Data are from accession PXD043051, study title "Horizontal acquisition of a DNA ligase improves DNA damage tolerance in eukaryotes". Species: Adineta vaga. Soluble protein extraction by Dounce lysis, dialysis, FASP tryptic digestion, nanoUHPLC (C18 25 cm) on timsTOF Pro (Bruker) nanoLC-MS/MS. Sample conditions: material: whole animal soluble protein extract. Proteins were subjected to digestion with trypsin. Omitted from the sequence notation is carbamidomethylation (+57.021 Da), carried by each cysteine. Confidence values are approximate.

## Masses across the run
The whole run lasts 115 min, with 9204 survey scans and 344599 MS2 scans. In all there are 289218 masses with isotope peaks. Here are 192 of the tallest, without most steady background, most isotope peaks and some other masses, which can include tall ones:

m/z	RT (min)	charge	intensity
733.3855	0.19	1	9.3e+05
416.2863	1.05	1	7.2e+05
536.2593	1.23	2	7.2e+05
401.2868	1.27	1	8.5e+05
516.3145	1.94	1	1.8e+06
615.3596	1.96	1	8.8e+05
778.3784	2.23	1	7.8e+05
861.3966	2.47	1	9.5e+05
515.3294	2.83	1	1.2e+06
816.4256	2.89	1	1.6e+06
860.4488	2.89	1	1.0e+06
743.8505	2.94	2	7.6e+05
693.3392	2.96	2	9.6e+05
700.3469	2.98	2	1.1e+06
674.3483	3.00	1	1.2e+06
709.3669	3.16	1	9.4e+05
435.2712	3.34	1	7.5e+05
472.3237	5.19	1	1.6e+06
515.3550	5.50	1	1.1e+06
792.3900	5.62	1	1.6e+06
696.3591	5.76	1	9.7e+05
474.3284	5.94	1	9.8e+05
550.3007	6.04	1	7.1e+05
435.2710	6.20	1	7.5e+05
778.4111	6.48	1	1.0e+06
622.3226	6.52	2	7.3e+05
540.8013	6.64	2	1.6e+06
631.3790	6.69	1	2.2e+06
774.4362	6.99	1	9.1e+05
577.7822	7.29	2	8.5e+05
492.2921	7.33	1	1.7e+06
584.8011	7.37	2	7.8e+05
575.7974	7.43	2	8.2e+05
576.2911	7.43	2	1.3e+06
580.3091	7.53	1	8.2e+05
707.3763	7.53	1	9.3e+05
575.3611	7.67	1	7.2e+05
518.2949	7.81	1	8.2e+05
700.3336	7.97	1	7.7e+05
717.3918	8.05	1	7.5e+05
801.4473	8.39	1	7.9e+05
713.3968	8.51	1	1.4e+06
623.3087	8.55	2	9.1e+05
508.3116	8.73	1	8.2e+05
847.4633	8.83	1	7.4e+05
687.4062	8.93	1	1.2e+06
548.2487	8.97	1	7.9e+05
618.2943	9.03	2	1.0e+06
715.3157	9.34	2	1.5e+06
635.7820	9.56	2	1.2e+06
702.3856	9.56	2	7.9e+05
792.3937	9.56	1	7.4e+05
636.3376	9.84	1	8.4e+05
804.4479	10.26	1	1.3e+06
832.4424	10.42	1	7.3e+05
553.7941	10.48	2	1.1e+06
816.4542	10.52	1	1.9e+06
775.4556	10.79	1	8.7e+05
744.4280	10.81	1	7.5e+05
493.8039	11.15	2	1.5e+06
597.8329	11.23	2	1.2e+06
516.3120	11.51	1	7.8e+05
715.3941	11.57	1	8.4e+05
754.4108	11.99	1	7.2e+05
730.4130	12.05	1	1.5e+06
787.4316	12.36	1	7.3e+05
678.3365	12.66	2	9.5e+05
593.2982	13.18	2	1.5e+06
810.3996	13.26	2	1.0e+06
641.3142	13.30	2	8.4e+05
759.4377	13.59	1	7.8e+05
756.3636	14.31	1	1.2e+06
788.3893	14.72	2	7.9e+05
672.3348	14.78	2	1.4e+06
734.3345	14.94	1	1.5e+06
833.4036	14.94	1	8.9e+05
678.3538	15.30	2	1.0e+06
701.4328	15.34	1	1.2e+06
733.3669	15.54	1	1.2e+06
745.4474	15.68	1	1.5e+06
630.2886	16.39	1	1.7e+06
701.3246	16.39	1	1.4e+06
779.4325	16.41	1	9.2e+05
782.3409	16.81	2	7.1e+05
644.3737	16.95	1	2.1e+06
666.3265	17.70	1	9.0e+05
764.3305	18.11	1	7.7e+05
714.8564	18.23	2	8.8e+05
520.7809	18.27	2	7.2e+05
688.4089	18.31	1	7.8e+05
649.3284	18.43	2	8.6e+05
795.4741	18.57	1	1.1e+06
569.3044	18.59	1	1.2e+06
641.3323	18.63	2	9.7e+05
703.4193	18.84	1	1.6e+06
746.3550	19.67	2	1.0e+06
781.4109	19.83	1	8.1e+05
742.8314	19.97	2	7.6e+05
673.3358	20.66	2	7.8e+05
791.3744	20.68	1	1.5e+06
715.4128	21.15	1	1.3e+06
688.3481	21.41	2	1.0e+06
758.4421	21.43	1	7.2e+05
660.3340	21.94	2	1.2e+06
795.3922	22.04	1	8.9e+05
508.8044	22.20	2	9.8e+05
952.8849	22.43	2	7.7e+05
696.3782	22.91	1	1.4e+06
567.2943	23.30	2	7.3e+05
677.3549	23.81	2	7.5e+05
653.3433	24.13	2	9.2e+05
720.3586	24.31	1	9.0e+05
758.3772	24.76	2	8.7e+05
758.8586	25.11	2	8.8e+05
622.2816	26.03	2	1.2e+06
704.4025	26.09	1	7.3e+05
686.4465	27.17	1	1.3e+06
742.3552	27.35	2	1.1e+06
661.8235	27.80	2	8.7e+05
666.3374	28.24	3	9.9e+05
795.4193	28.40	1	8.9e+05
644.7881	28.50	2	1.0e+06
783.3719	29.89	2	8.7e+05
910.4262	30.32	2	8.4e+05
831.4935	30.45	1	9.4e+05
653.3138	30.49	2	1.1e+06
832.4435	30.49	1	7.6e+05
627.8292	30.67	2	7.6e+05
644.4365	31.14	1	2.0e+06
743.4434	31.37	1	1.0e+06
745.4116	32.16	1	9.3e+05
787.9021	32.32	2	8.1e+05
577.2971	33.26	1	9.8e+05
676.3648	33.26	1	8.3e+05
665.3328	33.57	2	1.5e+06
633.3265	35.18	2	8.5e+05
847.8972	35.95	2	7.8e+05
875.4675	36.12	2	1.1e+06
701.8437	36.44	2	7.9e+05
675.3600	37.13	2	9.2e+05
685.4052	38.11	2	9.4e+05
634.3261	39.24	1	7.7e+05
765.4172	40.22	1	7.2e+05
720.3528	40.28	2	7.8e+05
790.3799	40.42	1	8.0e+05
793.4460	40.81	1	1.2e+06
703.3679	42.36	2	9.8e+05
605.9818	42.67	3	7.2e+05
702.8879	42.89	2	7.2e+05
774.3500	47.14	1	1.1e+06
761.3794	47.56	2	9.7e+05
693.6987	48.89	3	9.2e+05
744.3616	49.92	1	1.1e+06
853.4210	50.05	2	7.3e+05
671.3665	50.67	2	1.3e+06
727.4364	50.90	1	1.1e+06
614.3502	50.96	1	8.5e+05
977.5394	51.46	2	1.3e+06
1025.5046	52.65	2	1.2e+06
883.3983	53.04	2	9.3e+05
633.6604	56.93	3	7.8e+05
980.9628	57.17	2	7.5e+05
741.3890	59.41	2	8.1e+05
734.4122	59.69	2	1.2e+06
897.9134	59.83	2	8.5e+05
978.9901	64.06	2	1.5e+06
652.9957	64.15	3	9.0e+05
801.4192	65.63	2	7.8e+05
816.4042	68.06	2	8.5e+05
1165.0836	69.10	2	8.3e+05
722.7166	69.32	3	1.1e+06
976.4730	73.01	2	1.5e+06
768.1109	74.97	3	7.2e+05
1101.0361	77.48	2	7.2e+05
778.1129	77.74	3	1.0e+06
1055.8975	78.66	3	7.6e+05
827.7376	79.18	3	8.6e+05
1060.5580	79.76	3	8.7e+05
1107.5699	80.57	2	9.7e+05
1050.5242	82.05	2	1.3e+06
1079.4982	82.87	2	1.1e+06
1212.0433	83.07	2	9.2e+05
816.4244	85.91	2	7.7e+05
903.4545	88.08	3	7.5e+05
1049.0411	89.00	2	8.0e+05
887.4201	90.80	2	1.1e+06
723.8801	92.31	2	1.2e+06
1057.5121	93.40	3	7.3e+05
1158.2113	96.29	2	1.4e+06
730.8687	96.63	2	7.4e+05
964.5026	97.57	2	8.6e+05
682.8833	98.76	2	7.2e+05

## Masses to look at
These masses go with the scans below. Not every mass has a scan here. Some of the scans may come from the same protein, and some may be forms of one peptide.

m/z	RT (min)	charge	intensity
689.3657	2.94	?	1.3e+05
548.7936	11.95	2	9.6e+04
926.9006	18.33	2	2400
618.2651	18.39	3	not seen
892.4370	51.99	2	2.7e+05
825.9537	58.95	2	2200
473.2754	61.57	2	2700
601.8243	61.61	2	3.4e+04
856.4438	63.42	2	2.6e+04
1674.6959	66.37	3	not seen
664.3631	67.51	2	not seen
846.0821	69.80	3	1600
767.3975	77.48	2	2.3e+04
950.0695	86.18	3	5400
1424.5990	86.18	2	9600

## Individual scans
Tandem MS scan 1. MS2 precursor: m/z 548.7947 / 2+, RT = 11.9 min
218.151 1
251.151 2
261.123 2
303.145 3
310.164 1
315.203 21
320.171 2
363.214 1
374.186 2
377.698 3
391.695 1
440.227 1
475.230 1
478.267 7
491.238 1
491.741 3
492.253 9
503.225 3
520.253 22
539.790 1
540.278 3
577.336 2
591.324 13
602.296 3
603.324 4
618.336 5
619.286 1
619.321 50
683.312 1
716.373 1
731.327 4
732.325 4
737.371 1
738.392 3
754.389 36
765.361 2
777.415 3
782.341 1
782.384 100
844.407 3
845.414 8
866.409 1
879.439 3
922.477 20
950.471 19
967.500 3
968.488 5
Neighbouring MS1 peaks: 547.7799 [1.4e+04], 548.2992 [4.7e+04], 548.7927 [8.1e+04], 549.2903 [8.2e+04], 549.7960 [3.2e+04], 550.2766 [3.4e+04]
Peak labels: b6 = 782.384, b5 = 619.321, a6 = 754.389, b4 = 520.253, y3 = 315.203, a8 = 922.477, b8 = 950.471, a5 = 591.324, y4 = 478.267, b4-NH3 = 503.225, y7 = 777.415, b2-NH3 = 303.145, b5-NH3 = 602.296, b7 = 879.439, prec-NH3^2 = 540.278, b3-NH3 = 374.186, b2 = 320.171, b6-NH3 = 765.361, y5 = 577.336, internal YP = 261.123, y2 = 218.151, b6^2 = 391.695, b7^2 = 440.227, a3 = 363.214, prec-H2O^2 = 539.790, b5^2 = 310.164
Best match: YRAEVYPAK
Conf.: 99%
Source protein: Uncharacterized protein (EDS130_LOCUS27647, A0A814ZQL0, Adineta ricciae)

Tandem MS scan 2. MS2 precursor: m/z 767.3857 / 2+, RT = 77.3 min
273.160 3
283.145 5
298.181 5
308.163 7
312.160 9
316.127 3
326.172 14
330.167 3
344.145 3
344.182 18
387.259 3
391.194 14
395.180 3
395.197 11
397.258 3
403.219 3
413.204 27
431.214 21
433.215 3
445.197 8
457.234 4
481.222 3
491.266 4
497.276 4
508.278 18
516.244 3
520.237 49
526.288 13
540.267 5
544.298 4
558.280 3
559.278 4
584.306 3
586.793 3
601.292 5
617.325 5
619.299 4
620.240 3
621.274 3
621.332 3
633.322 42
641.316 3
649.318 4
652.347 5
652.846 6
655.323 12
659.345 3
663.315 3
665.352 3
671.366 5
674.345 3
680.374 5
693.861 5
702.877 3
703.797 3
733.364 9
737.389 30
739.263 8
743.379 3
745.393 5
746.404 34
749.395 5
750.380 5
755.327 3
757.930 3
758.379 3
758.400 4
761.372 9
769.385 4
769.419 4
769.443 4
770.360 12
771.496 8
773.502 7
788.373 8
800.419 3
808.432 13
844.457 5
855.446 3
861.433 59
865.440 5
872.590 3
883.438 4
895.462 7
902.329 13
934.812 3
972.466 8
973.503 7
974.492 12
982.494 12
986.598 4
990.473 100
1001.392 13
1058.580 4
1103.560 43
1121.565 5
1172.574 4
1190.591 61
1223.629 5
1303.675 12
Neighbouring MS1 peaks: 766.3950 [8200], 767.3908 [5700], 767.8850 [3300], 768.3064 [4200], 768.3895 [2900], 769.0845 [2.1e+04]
Peak labels: y8 = 990.473, y10 = 1190.591, y7 = 861.433, y4 = 520.237, y9 = 1103.560, y5 = 633.322, y6 = 746.404, b4-H2O = 413.204, b4 = 431.214, b3 = 344.182, y3 = 391.194, b3-H2O = 326.172, b5-H2O = 526.288, y11 = 1303.675, b7-H2O = 770.360, y8-H2O = 972.466, internal SLED = 445.197, b7 = 788.373, y11^2 iso1 = 652.846, y11^2 = 652.347, y12-H2O^2 = 693.861, b8-H2O = 883.438, b5 = 544.298, y10-H2O = 1172.574, prec-H2O^2 = 758.379, internal SLE = 330.167, y10-H2O^2 = 586.793, a4 = 403.219
Best match: ETISLEDLIESER
Conf.: 99%
Source protein: C3H1-type domain-containing protein (XAT740_LOCUS35590, A0A815MTB2, Adineta ricciae)

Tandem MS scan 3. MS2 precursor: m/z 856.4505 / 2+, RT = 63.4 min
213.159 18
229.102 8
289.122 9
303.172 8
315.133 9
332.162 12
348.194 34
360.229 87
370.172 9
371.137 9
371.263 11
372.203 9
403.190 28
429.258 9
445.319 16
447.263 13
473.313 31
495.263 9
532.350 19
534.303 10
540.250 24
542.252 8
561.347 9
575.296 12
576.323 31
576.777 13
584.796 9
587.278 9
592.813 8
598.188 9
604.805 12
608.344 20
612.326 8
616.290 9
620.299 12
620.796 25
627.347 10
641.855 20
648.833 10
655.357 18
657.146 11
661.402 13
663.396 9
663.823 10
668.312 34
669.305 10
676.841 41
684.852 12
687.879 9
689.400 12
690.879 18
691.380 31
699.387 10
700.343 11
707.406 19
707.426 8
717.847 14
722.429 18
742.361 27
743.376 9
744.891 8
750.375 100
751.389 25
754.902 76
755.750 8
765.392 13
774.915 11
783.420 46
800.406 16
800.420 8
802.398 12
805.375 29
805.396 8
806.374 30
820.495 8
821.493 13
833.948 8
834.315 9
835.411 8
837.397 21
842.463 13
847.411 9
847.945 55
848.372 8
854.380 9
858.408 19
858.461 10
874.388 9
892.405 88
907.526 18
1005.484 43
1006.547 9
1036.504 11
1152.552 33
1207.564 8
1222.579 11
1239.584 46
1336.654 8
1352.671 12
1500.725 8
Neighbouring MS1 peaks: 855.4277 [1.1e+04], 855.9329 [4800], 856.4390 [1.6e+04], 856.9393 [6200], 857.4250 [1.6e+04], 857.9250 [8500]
Peak labels: y13^2 = 750.375, y8 = 892.405, b3 = 360.229, b13^2 = 754.902, prec-NH3^2 = 847.945, y11 = 1239.584, b14^2 = 783.420, y9 = 1005.484, y12^2 = 676.841, internal FIS = 348.194, y6 = 668.312, y10 = 1152.552, b4 = 473.313, y7 = 805.375, y4 = 403.190, y5 = 540.250, b6 = 707.406, b8 = 907.526, b12^2 = 690.879, b2 = 213.159, b11^2 = 655.357, a4 = 445.319, y10^2 = 576.777, internal VFIS = 447.263, y3 = 332.162, y12 = 1352.671, b6-H2O = 689.400, y11^2 = 620.299, b14-NH3^2 = 774.915, y11-NH3 = 1222.579, y3-NH3 = 315.133, internal FISF = 495.263, y8-H2O = 874.388, b7 = 820.495
Best match: LVFISFLSHQHAQGQ
Conf.: 99%
Source protein: Uncharacterized protein (EDS130_LOCUS27647, A0A814ZQL0, Adineta ricciae)

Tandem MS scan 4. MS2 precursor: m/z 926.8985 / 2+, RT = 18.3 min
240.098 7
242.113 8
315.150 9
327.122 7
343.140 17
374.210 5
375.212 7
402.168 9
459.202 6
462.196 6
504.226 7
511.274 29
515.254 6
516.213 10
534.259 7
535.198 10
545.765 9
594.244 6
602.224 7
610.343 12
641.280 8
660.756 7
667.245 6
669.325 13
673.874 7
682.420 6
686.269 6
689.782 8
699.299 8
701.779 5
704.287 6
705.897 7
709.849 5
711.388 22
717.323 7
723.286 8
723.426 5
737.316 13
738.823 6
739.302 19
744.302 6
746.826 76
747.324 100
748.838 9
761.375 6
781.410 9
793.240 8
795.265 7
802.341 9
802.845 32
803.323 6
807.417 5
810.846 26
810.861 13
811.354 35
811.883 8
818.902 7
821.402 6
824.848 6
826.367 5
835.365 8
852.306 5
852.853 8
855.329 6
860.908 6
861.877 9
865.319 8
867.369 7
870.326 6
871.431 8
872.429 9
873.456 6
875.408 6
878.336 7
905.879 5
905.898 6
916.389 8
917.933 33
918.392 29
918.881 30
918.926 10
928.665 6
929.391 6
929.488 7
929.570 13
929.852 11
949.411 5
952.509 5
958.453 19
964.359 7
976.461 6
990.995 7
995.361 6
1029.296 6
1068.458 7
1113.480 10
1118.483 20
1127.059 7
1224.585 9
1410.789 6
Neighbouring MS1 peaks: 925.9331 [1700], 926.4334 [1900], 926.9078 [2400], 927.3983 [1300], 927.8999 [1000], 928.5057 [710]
Peak labels: y12^2 iso1 = 747.324, y12^2 = 746.826, prec-NH3^2 = 918.392, y4 = 511.274, y6 = 711.388, y9 = 1118.483, y8 = 958.453, b3-H2O = 343.140, y13^2 = 810.861, y5 = 610.343, internal PNYC = 535.198, y13-NH3^2 = 802.341, y7 iso1 = 872.429, y11-NH3^2 = 689.782, y14-NH3^2 = 852.853, y7 = 871.431, y10^2 = 641.280, b8-H2O = 964.359, y3 = 374.210
Best match: MTQPNYCSCTVHQAR
Conf.: 99%
Source protein: Rab11 family-interacting protein 1 (XAT740_LOCUS19372, A0A814QNN3, Adineta ricciae)

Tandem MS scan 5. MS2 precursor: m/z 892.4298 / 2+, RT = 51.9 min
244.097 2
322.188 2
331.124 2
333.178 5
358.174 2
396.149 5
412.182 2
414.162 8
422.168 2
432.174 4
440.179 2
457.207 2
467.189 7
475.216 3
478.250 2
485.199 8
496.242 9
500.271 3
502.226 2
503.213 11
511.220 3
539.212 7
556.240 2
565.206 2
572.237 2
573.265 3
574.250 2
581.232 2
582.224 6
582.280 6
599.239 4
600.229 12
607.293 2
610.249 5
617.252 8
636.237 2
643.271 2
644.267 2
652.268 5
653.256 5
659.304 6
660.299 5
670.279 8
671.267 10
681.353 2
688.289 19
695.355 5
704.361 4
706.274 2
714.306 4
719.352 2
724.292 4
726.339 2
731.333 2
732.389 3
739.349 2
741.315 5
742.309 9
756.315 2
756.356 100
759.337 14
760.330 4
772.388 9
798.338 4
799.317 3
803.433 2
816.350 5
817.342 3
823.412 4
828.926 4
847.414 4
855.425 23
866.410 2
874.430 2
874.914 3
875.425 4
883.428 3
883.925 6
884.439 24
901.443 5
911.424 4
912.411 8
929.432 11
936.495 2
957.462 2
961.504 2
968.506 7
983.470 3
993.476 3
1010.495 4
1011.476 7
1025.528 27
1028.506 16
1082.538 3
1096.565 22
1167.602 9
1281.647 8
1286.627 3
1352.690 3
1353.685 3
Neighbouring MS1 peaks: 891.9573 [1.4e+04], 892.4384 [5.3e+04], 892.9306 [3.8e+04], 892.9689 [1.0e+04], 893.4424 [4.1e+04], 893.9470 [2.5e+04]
Peak labels: y6 = 756.356, y9 = 1025.528, y7 = 855.425, y10 = 1096.565, b8 = 688.289, b12 = 1028.506, b9 = 759.337, b7-NH3 = 600.229, b11 = 929.432, b6 = 503.213, b8-NH3 = 671.267, y11 = 1167.602, b9-NH3 = 742.309, y4 = 496.242, b5-H2O = 414.162, y12 = 1281.647, b11-NH3 = 912.411, b7 = 617.252, b8-H2O = 670.279, b6-H2O = 485.199, y8 = 968.506, b12-NH3 = 1011.476, internal PYYD = 539.212, y5 = 659.304, prec-NH3^2 = 883.925, a11 = 901.443, internal PYYDA = 610.249, y3 = 333.178, b9-H2O = 741.315, b10 = 816.350, a8 = 660.299, b7-H2O = 599.239, b5 = 432.174, b12-H2O = 1010.495, b11-H2O = 911.424, b10-H2O = 798.338, y13 iso1 = 1353.685, prec-H2O^2 = 883.428, b10-NH3 = 799.317, a6 = 475.216, y13 = 1352.690, b3 = 244.097, a9 = 731.333, internal TANA = 358.174, b4 = 331.124
Best match: ADGSTANAAGLVPYYDAK
Conf.: 99%
Source protein: Uncharacterized protein (EDS130_LOCUS27647, A0A814ZQL0, Adineta ricciae)
Likely also present: AHLMEIQLNGGTIEQK [z=2] - b3 = 322.188, b6 = 695.355, y7 = 732.389, b7 = 823.412, b8 = 936.495

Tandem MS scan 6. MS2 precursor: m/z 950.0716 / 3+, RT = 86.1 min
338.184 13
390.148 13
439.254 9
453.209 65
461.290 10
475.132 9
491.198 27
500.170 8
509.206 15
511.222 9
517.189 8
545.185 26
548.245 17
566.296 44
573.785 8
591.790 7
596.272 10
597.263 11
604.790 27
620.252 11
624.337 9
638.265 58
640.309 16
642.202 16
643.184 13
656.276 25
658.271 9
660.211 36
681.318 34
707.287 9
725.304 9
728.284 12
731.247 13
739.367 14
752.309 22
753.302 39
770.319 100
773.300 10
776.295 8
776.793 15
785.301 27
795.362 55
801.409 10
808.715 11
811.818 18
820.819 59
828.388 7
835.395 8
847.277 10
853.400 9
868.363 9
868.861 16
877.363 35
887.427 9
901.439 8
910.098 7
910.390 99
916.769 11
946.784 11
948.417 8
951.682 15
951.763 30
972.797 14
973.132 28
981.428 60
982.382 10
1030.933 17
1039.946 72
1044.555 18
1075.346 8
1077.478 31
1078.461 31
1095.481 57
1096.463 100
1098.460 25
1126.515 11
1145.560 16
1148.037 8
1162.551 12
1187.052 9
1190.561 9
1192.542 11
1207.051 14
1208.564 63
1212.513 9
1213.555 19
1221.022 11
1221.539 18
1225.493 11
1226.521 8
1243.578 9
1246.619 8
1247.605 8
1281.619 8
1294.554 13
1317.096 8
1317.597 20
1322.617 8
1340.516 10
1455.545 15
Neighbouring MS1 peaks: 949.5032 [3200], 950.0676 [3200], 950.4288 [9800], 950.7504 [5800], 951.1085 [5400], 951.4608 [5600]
Peak labels: b6 = 770.319, y9 = 1096.463, y7 = 910.390, y18^2 = 1039.946, y3 = 453.209, b10 = 1208.564, y8 = 981.428, y14^2 = 820.819, b5-H2O = 638.265, b9 = 1095.481, y6 = 795.362, y4 = 566.296, y15^2 = 877.363, y5 = 681.318, b9-NH3 = 1078.461, b9-H2O = 1077.478, y13^2 = 785.301, b4-H2O = 491.198, b5 = 656.276, b6-H2O = 752.309, y14-H2O^2 = 811.818, y18-H2O^2 = 1030.933, y15-H2O^2 iso1 = 868.861, b4 = 509.206, y12 = 1455.545, y13-NH3^2 = 776.793, b3-H2O = 390.148, y2 = 338.184, y22^2 = 1294.554, y12^2 = 728.284, y10 = 1225.493, y21^2 = 1221.022, y11 = 1340.516, internal PDLI = 439.254, b10-H2O = 1190.561, internal DDED = 475.132, internal PDLIAN = 624.337, y21-NH3^2 = 1212.513, y15-H2O^2 = 868.363, y13-H2O^2 = 776.295
Best match: EMFTFNPDLIANDDEDADNDIDYR
Conf.: 99%
Source protein: C3H1-type domain-containing protein (XAT740_LOCUS35590, A0A815MTB2, Adineta ricciae)

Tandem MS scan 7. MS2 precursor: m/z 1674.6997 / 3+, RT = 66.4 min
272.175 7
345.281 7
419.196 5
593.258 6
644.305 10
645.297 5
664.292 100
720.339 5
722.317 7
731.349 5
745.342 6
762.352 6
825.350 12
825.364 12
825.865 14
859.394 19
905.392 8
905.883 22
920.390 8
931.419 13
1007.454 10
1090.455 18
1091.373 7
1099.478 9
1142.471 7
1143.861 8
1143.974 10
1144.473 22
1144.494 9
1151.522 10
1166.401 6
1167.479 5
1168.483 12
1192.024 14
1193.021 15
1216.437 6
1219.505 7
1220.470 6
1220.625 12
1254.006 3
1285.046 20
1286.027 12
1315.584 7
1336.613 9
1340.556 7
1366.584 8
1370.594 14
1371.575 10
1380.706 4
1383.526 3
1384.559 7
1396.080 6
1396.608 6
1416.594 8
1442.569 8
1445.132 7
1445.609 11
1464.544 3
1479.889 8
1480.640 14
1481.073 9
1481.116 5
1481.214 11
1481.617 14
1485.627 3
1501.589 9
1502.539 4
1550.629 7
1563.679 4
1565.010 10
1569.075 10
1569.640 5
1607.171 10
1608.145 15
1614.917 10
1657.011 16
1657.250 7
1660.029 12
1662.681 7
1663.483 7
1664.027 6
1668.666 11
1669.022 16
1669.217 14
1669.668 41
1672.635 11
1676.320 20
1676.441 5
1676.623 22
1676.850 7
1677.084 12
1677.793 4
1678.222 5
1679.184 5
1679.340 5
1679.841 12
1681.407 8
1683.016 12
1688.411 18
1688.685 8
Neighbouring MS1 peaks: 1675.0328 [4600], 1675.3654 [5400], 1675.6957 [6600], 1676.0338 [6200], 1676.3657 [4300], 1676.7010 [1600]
Peak labels: -
Best match: no reliable match

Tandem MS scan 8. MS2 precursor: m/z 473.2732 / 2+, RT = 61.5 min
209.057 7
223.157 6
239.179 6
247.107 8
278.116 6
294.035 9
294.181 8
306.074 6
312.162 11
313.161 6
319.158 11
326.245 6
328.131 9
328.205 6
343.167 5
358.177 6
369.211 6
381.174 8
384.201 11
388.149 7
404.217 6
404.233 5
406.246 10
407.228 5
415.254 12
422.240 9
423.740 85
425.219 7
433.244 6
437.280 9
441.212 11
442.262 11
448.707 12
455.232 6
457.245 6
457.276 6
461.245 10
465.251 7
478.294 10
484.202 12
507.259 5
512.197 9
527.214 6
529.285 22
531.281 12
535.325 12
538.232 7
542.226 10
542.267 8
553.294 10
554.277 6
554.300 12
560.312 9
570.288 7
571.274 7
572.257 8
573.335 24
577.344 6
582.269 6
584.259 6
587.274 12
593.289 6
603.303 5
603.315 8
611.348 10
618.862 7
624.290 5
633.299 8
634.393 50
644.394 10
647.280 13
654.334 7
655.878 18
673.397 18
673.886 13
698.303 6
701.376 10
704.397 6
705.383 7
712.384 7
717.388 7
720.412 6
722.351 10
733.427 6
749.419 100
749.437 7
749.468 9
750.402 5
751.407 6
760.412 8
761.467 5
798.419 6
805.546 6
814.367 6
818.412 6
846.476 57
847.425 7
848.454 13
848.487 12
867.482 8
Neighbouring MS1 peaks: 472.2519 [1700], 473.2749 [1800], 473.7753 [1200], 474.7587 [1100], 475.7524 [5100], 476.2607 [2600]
Peak labels: y6 = 749.419, y7^2 = 423.740, y7 = 846.476, y5 = 634.393, y4 = 535.325, internal PDVLQ = 553.294, y3 = 422.240, y2 = 294.181, y3-H2O = 404.233
Best match: VPDVLQFK
Conf.: 65%
Not ruled out: VPDVIQFK [30%]
Source protein: Uncharacterized protein (EDS130_LOCUS27647, A0A814ZQL0, Adineta ricciae)

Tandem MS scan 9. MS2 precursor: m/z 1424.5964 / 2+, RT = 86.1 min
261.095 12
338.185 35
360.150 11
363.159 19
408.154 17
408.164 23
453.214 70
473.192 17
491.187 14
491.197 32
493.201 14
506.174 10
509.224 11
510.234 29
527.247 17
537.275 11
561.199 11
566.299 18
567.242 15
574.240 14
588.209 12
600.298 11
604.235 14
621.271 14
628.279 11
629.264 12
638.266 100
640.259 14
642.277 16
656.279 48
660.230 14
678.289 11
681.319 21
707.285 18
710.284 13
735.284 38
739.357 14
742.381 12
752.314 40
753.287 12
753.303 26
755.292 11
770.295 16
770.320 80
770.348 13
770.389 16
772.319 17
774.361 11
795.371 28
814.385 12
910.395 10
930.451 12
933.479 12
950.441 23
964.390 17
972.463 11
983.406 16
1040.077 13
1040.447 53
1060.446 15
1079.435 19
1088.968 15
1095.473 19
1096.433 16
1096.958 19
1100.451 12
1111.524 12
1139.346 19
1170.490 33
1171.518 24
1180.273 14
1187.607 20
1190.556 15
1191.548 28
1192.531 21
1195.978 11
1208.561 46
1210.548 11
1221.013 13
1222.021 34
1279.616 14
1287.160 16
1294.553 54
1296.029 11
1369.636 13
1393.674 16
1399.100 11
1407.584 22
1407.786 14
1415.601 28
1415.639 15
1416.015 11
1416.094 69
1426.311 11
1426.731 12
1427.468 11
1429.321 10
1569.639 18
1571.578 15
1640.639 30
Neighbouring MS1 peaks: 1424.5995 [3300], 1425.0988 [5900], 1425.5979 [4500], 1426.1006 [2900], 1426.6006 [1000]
The same neutral mass as scan 6, in a different charge state and at about the same time. The peaks in common include that scan's y2, y3, y4, y5, y6, y7, y21^2 and y22^2.
Peak labels: b5-H2O = 638.266, b6 = 770.320, y3 = 453.214, prec-NH3^2 = 1416.094, y22^2 = 1294.553, b5 = 656.279, b10 = 1208.561, b6-H2O = 752.314, y2 = 338.185, y20^2 = 1170.490, b4-H2O = 491.197, y14 = 1640.639, internal FTFN = 510.234, prec-H2O^2 = 1415.601, y6 = 795.371, b10-NH3 = 1191.548, y5 = 681.319, y19^2 = 1096.958, y9-NH3 = 1079.435, b9 = 1095.473, y4 = 566.299, b8-H2O = 964.390, b3 = 408.154, y9 = 1096.433, b10-H2O = 1190.556, b11 = 1279.616, y21^2 = 1221.013, b2 = 261.095, b6-NH3 = 753.287, a5 = 628.279, y7 = 910.395
Best match: EMFTFNPDLIANDDEDADNDIDYR
Conf.: 99%
Source protein: C3H1-type domain-containing protein (XAT740_LOCUS35590, A0A815MTB2, Adineta ricciae)

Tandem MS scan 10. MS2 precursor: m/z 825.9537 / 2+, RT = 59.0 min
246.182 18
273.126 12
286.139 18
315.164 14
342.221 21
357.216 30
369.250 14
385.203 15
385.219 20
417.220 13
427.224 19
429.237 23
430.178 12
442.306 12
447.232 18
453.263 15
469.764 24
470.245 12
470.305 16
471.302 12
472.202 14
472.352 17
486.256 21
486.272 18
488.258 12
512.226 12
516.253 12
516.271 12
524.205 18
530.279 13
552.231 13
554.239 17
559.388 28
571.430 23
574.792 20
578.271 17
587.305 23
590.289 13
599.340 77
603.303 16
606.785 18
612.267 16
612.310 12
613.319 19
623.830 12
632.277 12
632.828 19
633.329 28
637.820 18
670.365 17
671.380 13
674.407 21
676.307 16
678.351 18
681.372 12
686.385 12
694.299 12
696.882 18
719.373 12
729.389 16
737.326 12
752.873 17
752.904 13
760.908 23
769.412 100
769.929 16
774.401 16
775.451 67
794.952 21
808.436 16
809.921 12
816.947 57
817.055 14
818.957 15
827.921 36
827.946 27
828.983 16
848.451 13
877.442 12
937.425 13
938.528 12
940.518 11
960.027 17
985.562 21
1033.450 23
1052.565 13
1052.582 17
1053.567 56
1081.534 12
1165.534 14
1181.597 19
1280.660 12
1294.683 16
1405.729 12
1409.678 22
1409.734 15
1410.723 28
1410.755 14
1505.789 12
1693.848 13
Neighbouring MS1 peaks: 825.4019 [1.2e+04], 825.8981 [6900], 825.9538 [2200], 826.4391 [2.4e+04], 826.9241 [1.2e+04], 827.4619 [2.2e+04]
Peak labels: y13^2 = 769.412, b5 = 599.340, y7 = 775.451, prec-H2O^2 = 816.947, b3 = 357.216, y5 = 559.388, y8^2 = 469.764, internal DSLL = 429.237, y13-NH3^2 = 760.908, internal KDLE = 486.256, y6 = 674.407, y10 = 1181.597, b11-H2O^2 = 637.820, y2 = 246.182, y4 = 472.352, y11 = 1294.683, b4 = 470.305, b4-NH3 = 453.263, y12 = 1409.734, b10^2 = 590.289, b13^2 = 752.904, y9 = 1052.565, b12 = 1405.729, a4 = 442.306, y8 = 938.528
Best match: LKDLENYTDSLLVK
Conf.: 99%
Source protein: Rab11 family-interacting protein 1 (XAT740_LOCUS19372, A0A814QNN3, Adineta ricciae)

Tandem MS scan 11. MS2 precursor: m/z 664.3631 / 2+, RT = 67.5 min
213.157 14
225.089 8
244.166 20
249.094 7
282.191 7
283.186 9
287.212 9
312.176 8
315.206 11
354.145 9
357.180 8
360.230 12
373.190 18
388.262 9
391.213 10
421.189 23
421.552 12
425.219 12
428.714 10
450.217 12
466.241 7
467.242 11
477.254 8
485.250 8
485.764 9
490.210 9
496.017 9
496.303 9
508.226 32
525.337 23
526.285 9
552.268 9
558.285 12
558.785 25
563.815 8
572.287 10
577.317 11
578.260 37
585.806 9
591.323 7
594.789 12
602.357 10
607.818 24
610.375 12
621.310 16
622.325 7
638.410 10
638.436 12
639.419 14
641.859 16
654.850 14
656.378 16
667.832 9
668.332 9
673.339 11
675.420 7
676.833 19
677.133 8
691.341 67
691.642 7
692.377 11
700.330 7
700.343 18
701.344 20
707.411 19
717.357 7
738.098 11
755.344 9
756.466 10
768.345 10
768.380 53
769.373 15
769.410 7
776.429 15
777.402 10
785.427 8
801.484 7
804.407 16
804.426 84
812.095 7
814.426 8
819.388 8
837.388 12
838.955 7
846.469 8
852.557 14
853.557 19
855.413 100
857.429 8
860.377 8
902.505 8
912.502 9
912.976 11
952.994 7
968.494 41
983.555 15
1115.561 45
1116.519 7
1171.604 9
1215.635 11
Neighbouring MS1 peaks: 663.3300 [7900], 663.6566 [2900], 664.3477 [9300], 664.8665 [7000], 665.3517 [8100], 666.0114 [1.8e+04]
Compared with scan 3, this peptide measures about 384.17 Da lighter. The peaks in common include scan 3's b2, b3 and b6. Shifted by that mass: scan 3's y7 to 421.189 (y3 here), y8 to 508.226 (y4 here), y9 to 621.310 (y5 here), y10 to 768.380 (y6 here), y11 to 855.413 (y7 here).
Peak labels: y7 = 855.413, y6 = 768.380, y9 = 1115.561, y8 = 968.494, y4 = 508.226, y10^2 = 607.818, y3 = 421.189, b6 = 707.411, y5 = 621.310, b2 = 213.157, y9^2 = 558.285, b3 = 360.230, y4-H2O = 490.210, internal FLSH = 485.250, internal LSHQ = 466.241
Best match: LVFISFLSHQH
Conf.: 99%
Source protein: Uncharacterized protein (EDS130_LOCUS27647, A0A814ZQL0, Adineta ricciae)

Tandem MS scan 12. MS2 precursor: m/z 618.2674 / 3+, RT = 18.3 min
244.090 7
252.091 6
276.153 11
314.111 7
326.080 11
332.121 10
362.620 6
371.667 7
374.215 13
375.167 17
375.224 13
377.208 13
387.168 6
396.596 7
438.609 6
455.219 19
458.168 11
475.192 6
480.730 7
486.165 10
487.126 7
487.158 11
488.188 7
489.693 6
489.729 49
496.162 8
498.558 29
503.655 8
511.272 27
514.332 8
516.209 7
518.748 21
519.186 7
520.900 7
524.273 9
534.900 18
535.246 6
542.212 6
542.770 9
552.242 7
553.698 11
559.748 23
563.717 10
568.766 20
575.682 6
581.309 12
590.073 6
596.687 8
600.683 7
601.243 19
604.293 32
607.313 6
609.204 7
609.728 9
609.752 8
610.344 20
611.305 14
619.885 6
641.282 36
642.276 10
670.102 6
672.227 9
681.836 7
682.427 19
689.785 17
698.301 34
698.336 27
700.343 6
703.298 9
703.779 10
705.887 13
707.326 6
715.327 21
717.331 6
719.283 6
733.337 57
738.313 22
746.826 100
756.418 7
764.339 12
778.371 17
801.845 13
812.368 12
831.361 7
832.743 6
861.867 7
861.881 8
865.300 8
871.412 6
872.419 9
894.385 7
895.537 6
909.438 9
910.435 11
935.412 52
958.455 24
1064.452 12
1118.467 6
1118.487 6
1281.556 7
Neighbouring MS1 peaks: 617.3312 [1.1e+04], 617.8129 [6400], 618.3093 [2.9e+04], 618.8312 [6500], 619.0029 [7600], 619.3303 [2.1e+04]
The same neutral mass as scan 4, at another charge and at about the same time. Recurring here: scan 4's y3, y4, y5, y8, y9, y10^2 and y12^2.
Peak labels: y12^2 = 746.826, y10^2 = 641.282, y11^2 = 698.301, y4 = 511.272, y8 = 958.455, y9^2 = 559.748, y12-NH3^2 = 738.313, y5 = 610.344, internal PNY = 375.167, y11-NH3^2 = 689.785, y13-H2O^2 = 801.845, y3 = 374.215, y10 = 1281.556, y9 = 1118.487
Best match: MTQPNYCSCTVHQAR
Conf.: 99%
Source protein: Rab11 family-interacting protein 1 (XAT740_LOCUS19372, A0A814QNN3, Adineta ricciae)

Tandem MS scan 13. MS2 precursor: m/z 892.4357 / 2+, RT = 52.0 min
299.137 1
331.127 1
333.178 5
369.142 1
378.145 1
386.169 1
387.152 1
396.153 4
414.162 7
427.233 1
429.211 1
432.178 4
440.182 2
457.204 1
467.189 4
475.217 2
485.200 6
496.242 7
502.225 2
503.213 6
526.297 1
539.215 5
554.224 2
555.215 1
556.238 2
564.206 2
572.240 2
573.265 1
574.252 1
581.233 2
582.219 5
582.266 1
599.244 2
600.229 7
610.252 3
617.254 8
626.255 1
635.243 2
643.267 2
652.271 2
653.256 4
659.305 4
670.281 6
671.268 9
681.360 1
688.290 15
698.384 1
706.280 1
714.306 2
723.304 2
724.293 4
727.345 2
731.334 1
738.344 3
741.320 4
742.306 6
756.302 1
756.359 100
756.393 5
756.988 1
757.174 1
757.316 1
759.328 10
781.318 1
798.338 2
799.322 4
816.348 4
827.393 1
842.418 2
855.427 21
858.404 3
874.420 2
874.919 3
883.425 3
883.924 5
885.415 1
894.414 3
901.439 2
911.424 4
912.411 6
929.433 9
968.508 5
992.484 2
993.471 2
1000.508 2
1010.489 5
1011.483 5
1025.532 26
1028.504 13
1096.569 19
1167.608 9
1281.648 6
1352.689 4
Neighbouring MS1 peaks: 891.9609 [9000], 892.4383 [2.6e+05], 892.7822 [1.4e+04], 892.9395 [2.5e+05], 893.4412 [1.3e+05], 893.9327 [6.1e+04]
The same precursor as scan 5 and at about the same time. The peaks in common include that scan's y6, y7, y8, y9, y10, y11, y12 and y13.
Peak labels: y6 = 756.359, y9 = 1025.532, y7 = 855.427, y10 = 1096.569, b8 = 688.290, b12 = 1028.504, b9 = 759.328, b11 = 929.433, b8-NH3 = 671.268, y11 = 1167.608, b7 = 617.254, b7-NH3 = 600.229, y4 = 496.242, b5-H2O = 414.162, b6-H2O = 485.200, b9-NH3 = 742.306, y12 = 1281.648, b6 = 503.213, b8-H2O = 670.281, b11-NH3 = 912.411, b12-NH3 = 1011.483, y8 = 968.508, prec-NH3^2 = 883.924, internal PYYD = 539.215, y3 = 333.178, b12-H2O = 1010.489, b9-H2O = 741.320, b10 = 816.348, y5 = 659.305, b11-H2O = 911.424, y13 = 1352.689, b5 = 432.178, b10-NH3 = 799.322, prec-H2O^2 = 883.425, internal PYYDA = 610.252, y6-H2O = 738.344, b7-H2O = 599.244, a11 = 901.439, a6 = 475.217, b10-H2O = 798.338, a12 = 1000.508, a9 = 731.334, b4 = 331.127
Best match: ADGSTANAAGLVPYYDAK
Conf.: 99%
Source protein: Uncharacterized protein (EDS130_LOCUS27647, A0A814ZQL0, Adineta ricciae)

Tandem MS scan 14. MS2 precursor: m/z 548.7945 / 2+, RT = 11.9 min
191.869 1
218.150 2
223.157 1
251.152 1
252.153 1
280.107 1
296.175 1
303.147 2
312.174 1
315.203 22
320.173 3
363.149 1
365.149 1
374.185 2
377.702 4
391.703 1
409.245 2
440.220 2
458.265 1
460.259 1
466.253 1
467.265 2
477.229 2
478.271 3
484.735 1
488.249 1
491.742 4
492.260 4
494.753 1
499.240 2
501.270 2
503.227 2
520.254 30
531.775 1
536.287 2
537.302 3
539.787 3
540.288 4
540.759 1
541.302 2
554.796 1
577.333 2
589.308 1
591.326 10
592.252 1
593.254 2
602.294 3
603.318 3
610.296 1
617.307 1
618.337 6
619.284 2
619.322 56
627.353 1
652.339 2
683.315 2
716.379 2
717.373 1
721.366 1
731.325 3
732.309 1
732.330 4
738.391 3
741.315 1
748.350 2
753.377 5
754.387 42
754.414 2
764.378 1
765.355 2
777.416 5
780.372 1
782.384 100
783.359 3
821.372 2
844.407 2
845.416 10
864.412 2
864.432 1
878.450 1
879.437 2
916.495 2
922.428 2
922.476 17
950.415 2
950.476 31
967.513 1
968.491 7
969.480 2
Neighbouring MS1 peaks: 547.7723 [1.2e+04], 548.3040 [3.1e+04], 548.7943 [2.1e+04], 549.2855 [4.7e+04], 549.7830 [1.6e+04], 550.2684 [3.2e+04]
The same precursor as scan 1 and at about the same time. The peaks in common include scan 1's b7, b7^2, b8, y2, y3, y4, y5 and y7.
Peak labels: b6 = 782.384, b5 = 619.322, a6 = 754.387, b8 = 950.476, b4 = 520.254, y3 = 315.203, a8 = 922.476, a5 = 591.326, y7 = 777.416, a4 = 492.260, prec-NH3^2 = 540.288, b2 = 320.173, y4 = 478.271, b5-NH3 = 602.294, prec-H2O^2 = 539.787, y8^2 = 467.265, y8-NH3 = 916.495, y5 = 577.333, b7 = 879.437, b2-NH3 = 303.147, b3-NH3 = 374.185, b4-NH3 = 503.227, b7^2 = 440.220, y2 = 218.150, b6-NH3 = 765.355, y4-H2O = 460.259, b6-H2O = 764.378
Best match: YRAEVYPAK
Conf.: 99%
Source protein: Uncharacterized protein (EDS130_LOCUS27647, A0A814ZQL0, Adineta ricciae)

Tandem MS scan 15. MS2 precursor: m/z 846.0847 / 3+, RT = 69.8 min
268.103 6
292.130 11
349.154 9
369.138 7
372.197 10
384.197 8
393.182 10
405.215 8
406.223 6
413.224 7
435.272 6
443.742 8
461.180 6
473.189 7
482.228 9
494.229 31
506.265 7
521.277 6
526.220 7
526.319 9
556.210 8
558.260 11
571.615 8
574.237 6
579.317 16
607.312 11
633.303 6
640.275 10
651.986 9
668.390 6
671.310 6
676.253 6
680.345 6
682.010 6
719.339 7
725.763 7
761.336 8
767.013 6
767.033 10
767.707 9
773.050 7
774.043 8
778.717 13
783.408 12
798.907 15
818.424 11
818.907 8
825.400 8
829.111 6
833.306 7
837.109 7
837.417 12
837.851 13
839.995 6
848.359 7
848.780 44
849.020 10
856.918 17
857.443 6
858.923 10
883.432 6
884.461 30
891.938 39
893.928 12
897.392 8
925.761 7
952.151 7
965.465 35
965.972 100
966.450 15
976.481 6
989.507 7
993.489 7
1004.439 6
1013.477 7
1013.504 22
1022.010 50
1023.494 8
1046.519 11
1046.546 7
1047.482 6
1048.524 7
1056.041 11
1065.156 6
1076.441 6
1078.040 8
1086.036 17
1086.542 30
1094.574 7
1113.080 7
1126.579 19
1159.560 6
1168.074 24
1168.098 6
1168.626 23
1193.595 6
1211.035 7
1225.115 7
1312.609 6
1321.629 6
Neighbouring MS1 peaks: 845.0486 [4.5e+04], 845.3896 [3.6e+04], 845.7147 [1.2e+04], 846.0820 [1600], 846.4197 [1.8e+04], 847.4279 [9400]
Peak labels: -
Best match: not identified

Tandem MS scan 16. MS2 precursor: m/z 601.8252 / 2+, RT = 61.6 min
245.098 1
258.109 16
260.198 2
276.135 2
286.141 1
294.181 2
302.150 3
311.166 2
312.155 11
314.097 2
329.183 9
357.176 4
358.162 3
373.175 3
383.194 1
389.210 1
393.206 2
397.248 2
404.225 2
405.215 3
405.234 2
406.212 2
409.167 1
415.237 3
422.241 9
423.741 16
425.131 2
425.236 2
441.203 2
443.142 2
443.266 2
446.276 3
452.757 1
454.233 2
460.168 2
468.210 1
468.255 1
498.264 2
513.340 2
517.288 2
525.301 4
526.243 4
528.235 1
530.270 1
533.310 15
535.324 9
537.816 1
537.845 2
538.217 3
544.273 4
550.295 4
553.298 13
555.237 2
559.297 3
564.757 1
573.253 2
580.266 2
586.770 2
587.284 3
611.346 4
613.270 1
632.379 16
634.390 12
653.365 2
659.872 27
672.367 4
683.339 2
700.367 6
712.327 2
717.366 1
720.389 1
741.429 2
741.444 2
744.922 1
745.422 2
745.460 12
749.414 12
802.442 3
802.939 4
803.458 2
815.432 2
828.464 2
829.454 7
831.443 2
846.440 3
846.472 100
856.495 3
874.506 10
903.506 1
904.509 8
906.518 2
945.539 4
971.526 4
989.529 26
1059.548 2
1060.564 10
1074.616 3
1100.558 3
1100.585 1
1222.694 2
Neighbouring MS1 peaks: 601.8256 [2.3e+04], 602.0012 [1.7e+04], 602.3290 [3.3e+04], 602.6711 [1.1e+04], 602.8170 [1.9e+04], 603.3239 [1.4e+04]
Peak labels: y7 = 846.472, y7^2 = 423.741, b3 = 258.109, internal PDVLQ = 553.298, y5 = 634.390, y6 = 749.414, internal DVP = 312.155, y9 = 1060.564, y3 = 422.241, a4 = 329.183, y4 = 535.324, y7-NH3 = 829.454, internal PDVLQF = 700.367, y8 = 945.539, b4 = 357.176, y3-NH3 = 405.215, y7-H2O = 828.464, b5 = 454.233, y2 = 294.181, internal ADV = 286.141, internal ADVP = 383.194
Best match: AADVPDVLQFK
Conf.: 99%
Source protein: Uncharacterized protein (EDS130_LOCUS27647, A0A814ZQL0, Adineta ricciae)

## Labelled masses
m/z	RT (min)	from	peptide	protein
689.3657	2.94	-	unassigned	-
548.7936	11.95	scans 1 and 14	YRAEVYPAK	Uncharacterized protein (A0A814ZQL0)
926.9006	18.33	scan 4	MTQPNYCSCTVHQAR	Rab11 family-interacting protein 1 (A0A814QNN3)
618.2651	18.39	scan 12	MTQPNYCSCTVHQAR	Rab11 family-interacting protein 1 (A0A814QNN3)
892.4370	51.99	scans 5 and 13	ADGSTANAAGLVPYYDAK	Uncharacterized protein (A0A814ZQL0)
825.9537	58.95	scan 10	LKDLENYTDSLLVK	Rab11 family-interacting protein 1 (A0A814QNN3)
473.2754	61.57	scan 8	VPDVLQFK (I or L uncertain)	Uncharacterized protein (A0A814ZQL0)
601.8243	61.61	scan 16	AADVPDVLQFK	Uncharacterized protein (A0A814ZQL0)
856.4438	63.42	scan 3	LVFISFLSHQHAQGQ	Uncharacterized protein (A0A814ZQL0)
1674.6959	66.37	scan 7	unassigned	-
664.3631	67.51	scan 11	LVFISFLSHQH	Uncharacterized protein (A0A814ZQL0)
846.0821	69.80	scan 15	unassigned	-
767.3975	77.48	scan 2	ETISLEDLIESER	C3H1-type domain-containing protein (A0A815MTB2)
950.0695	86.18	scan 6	EMFTFNPDLIANDDEDADNDIDYR	C3H1-type domain-containing protein (A0A815MTB2)
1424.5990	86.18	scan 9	EMFTFNPDLIANDDEDADNDIDYR	C3H1-type domain-containing protein (A0A815MTB2)

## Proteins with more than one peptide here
- Scans 1, 3, 5, 8, 11, 13, 14 and 16: 6 peptides of Uncharacterized protein (EDS130_LOCUS27647, A0A814ZQL0, Adineta ricciae). These scans cover residues 767-784, 819-842 and 849-859 of its 929 residues.
- Scans 2, 6 and 9: 2 peptides of C3H1-type domain-containing protein (XAT740_LOCUS35590, A0A815MTB2, Adineta ricciae). These scans cover residues 226-238 and 292-315 of its 469 residues.
- Scans 4, 10 and 12: 2 peptides of Rab11 family-interacting protein 1 (XAT740_LOCUS19372, A0A814QNN3, Adineta ricciae). These scans cover residues 1-15 and 742-755 of its 776 residues.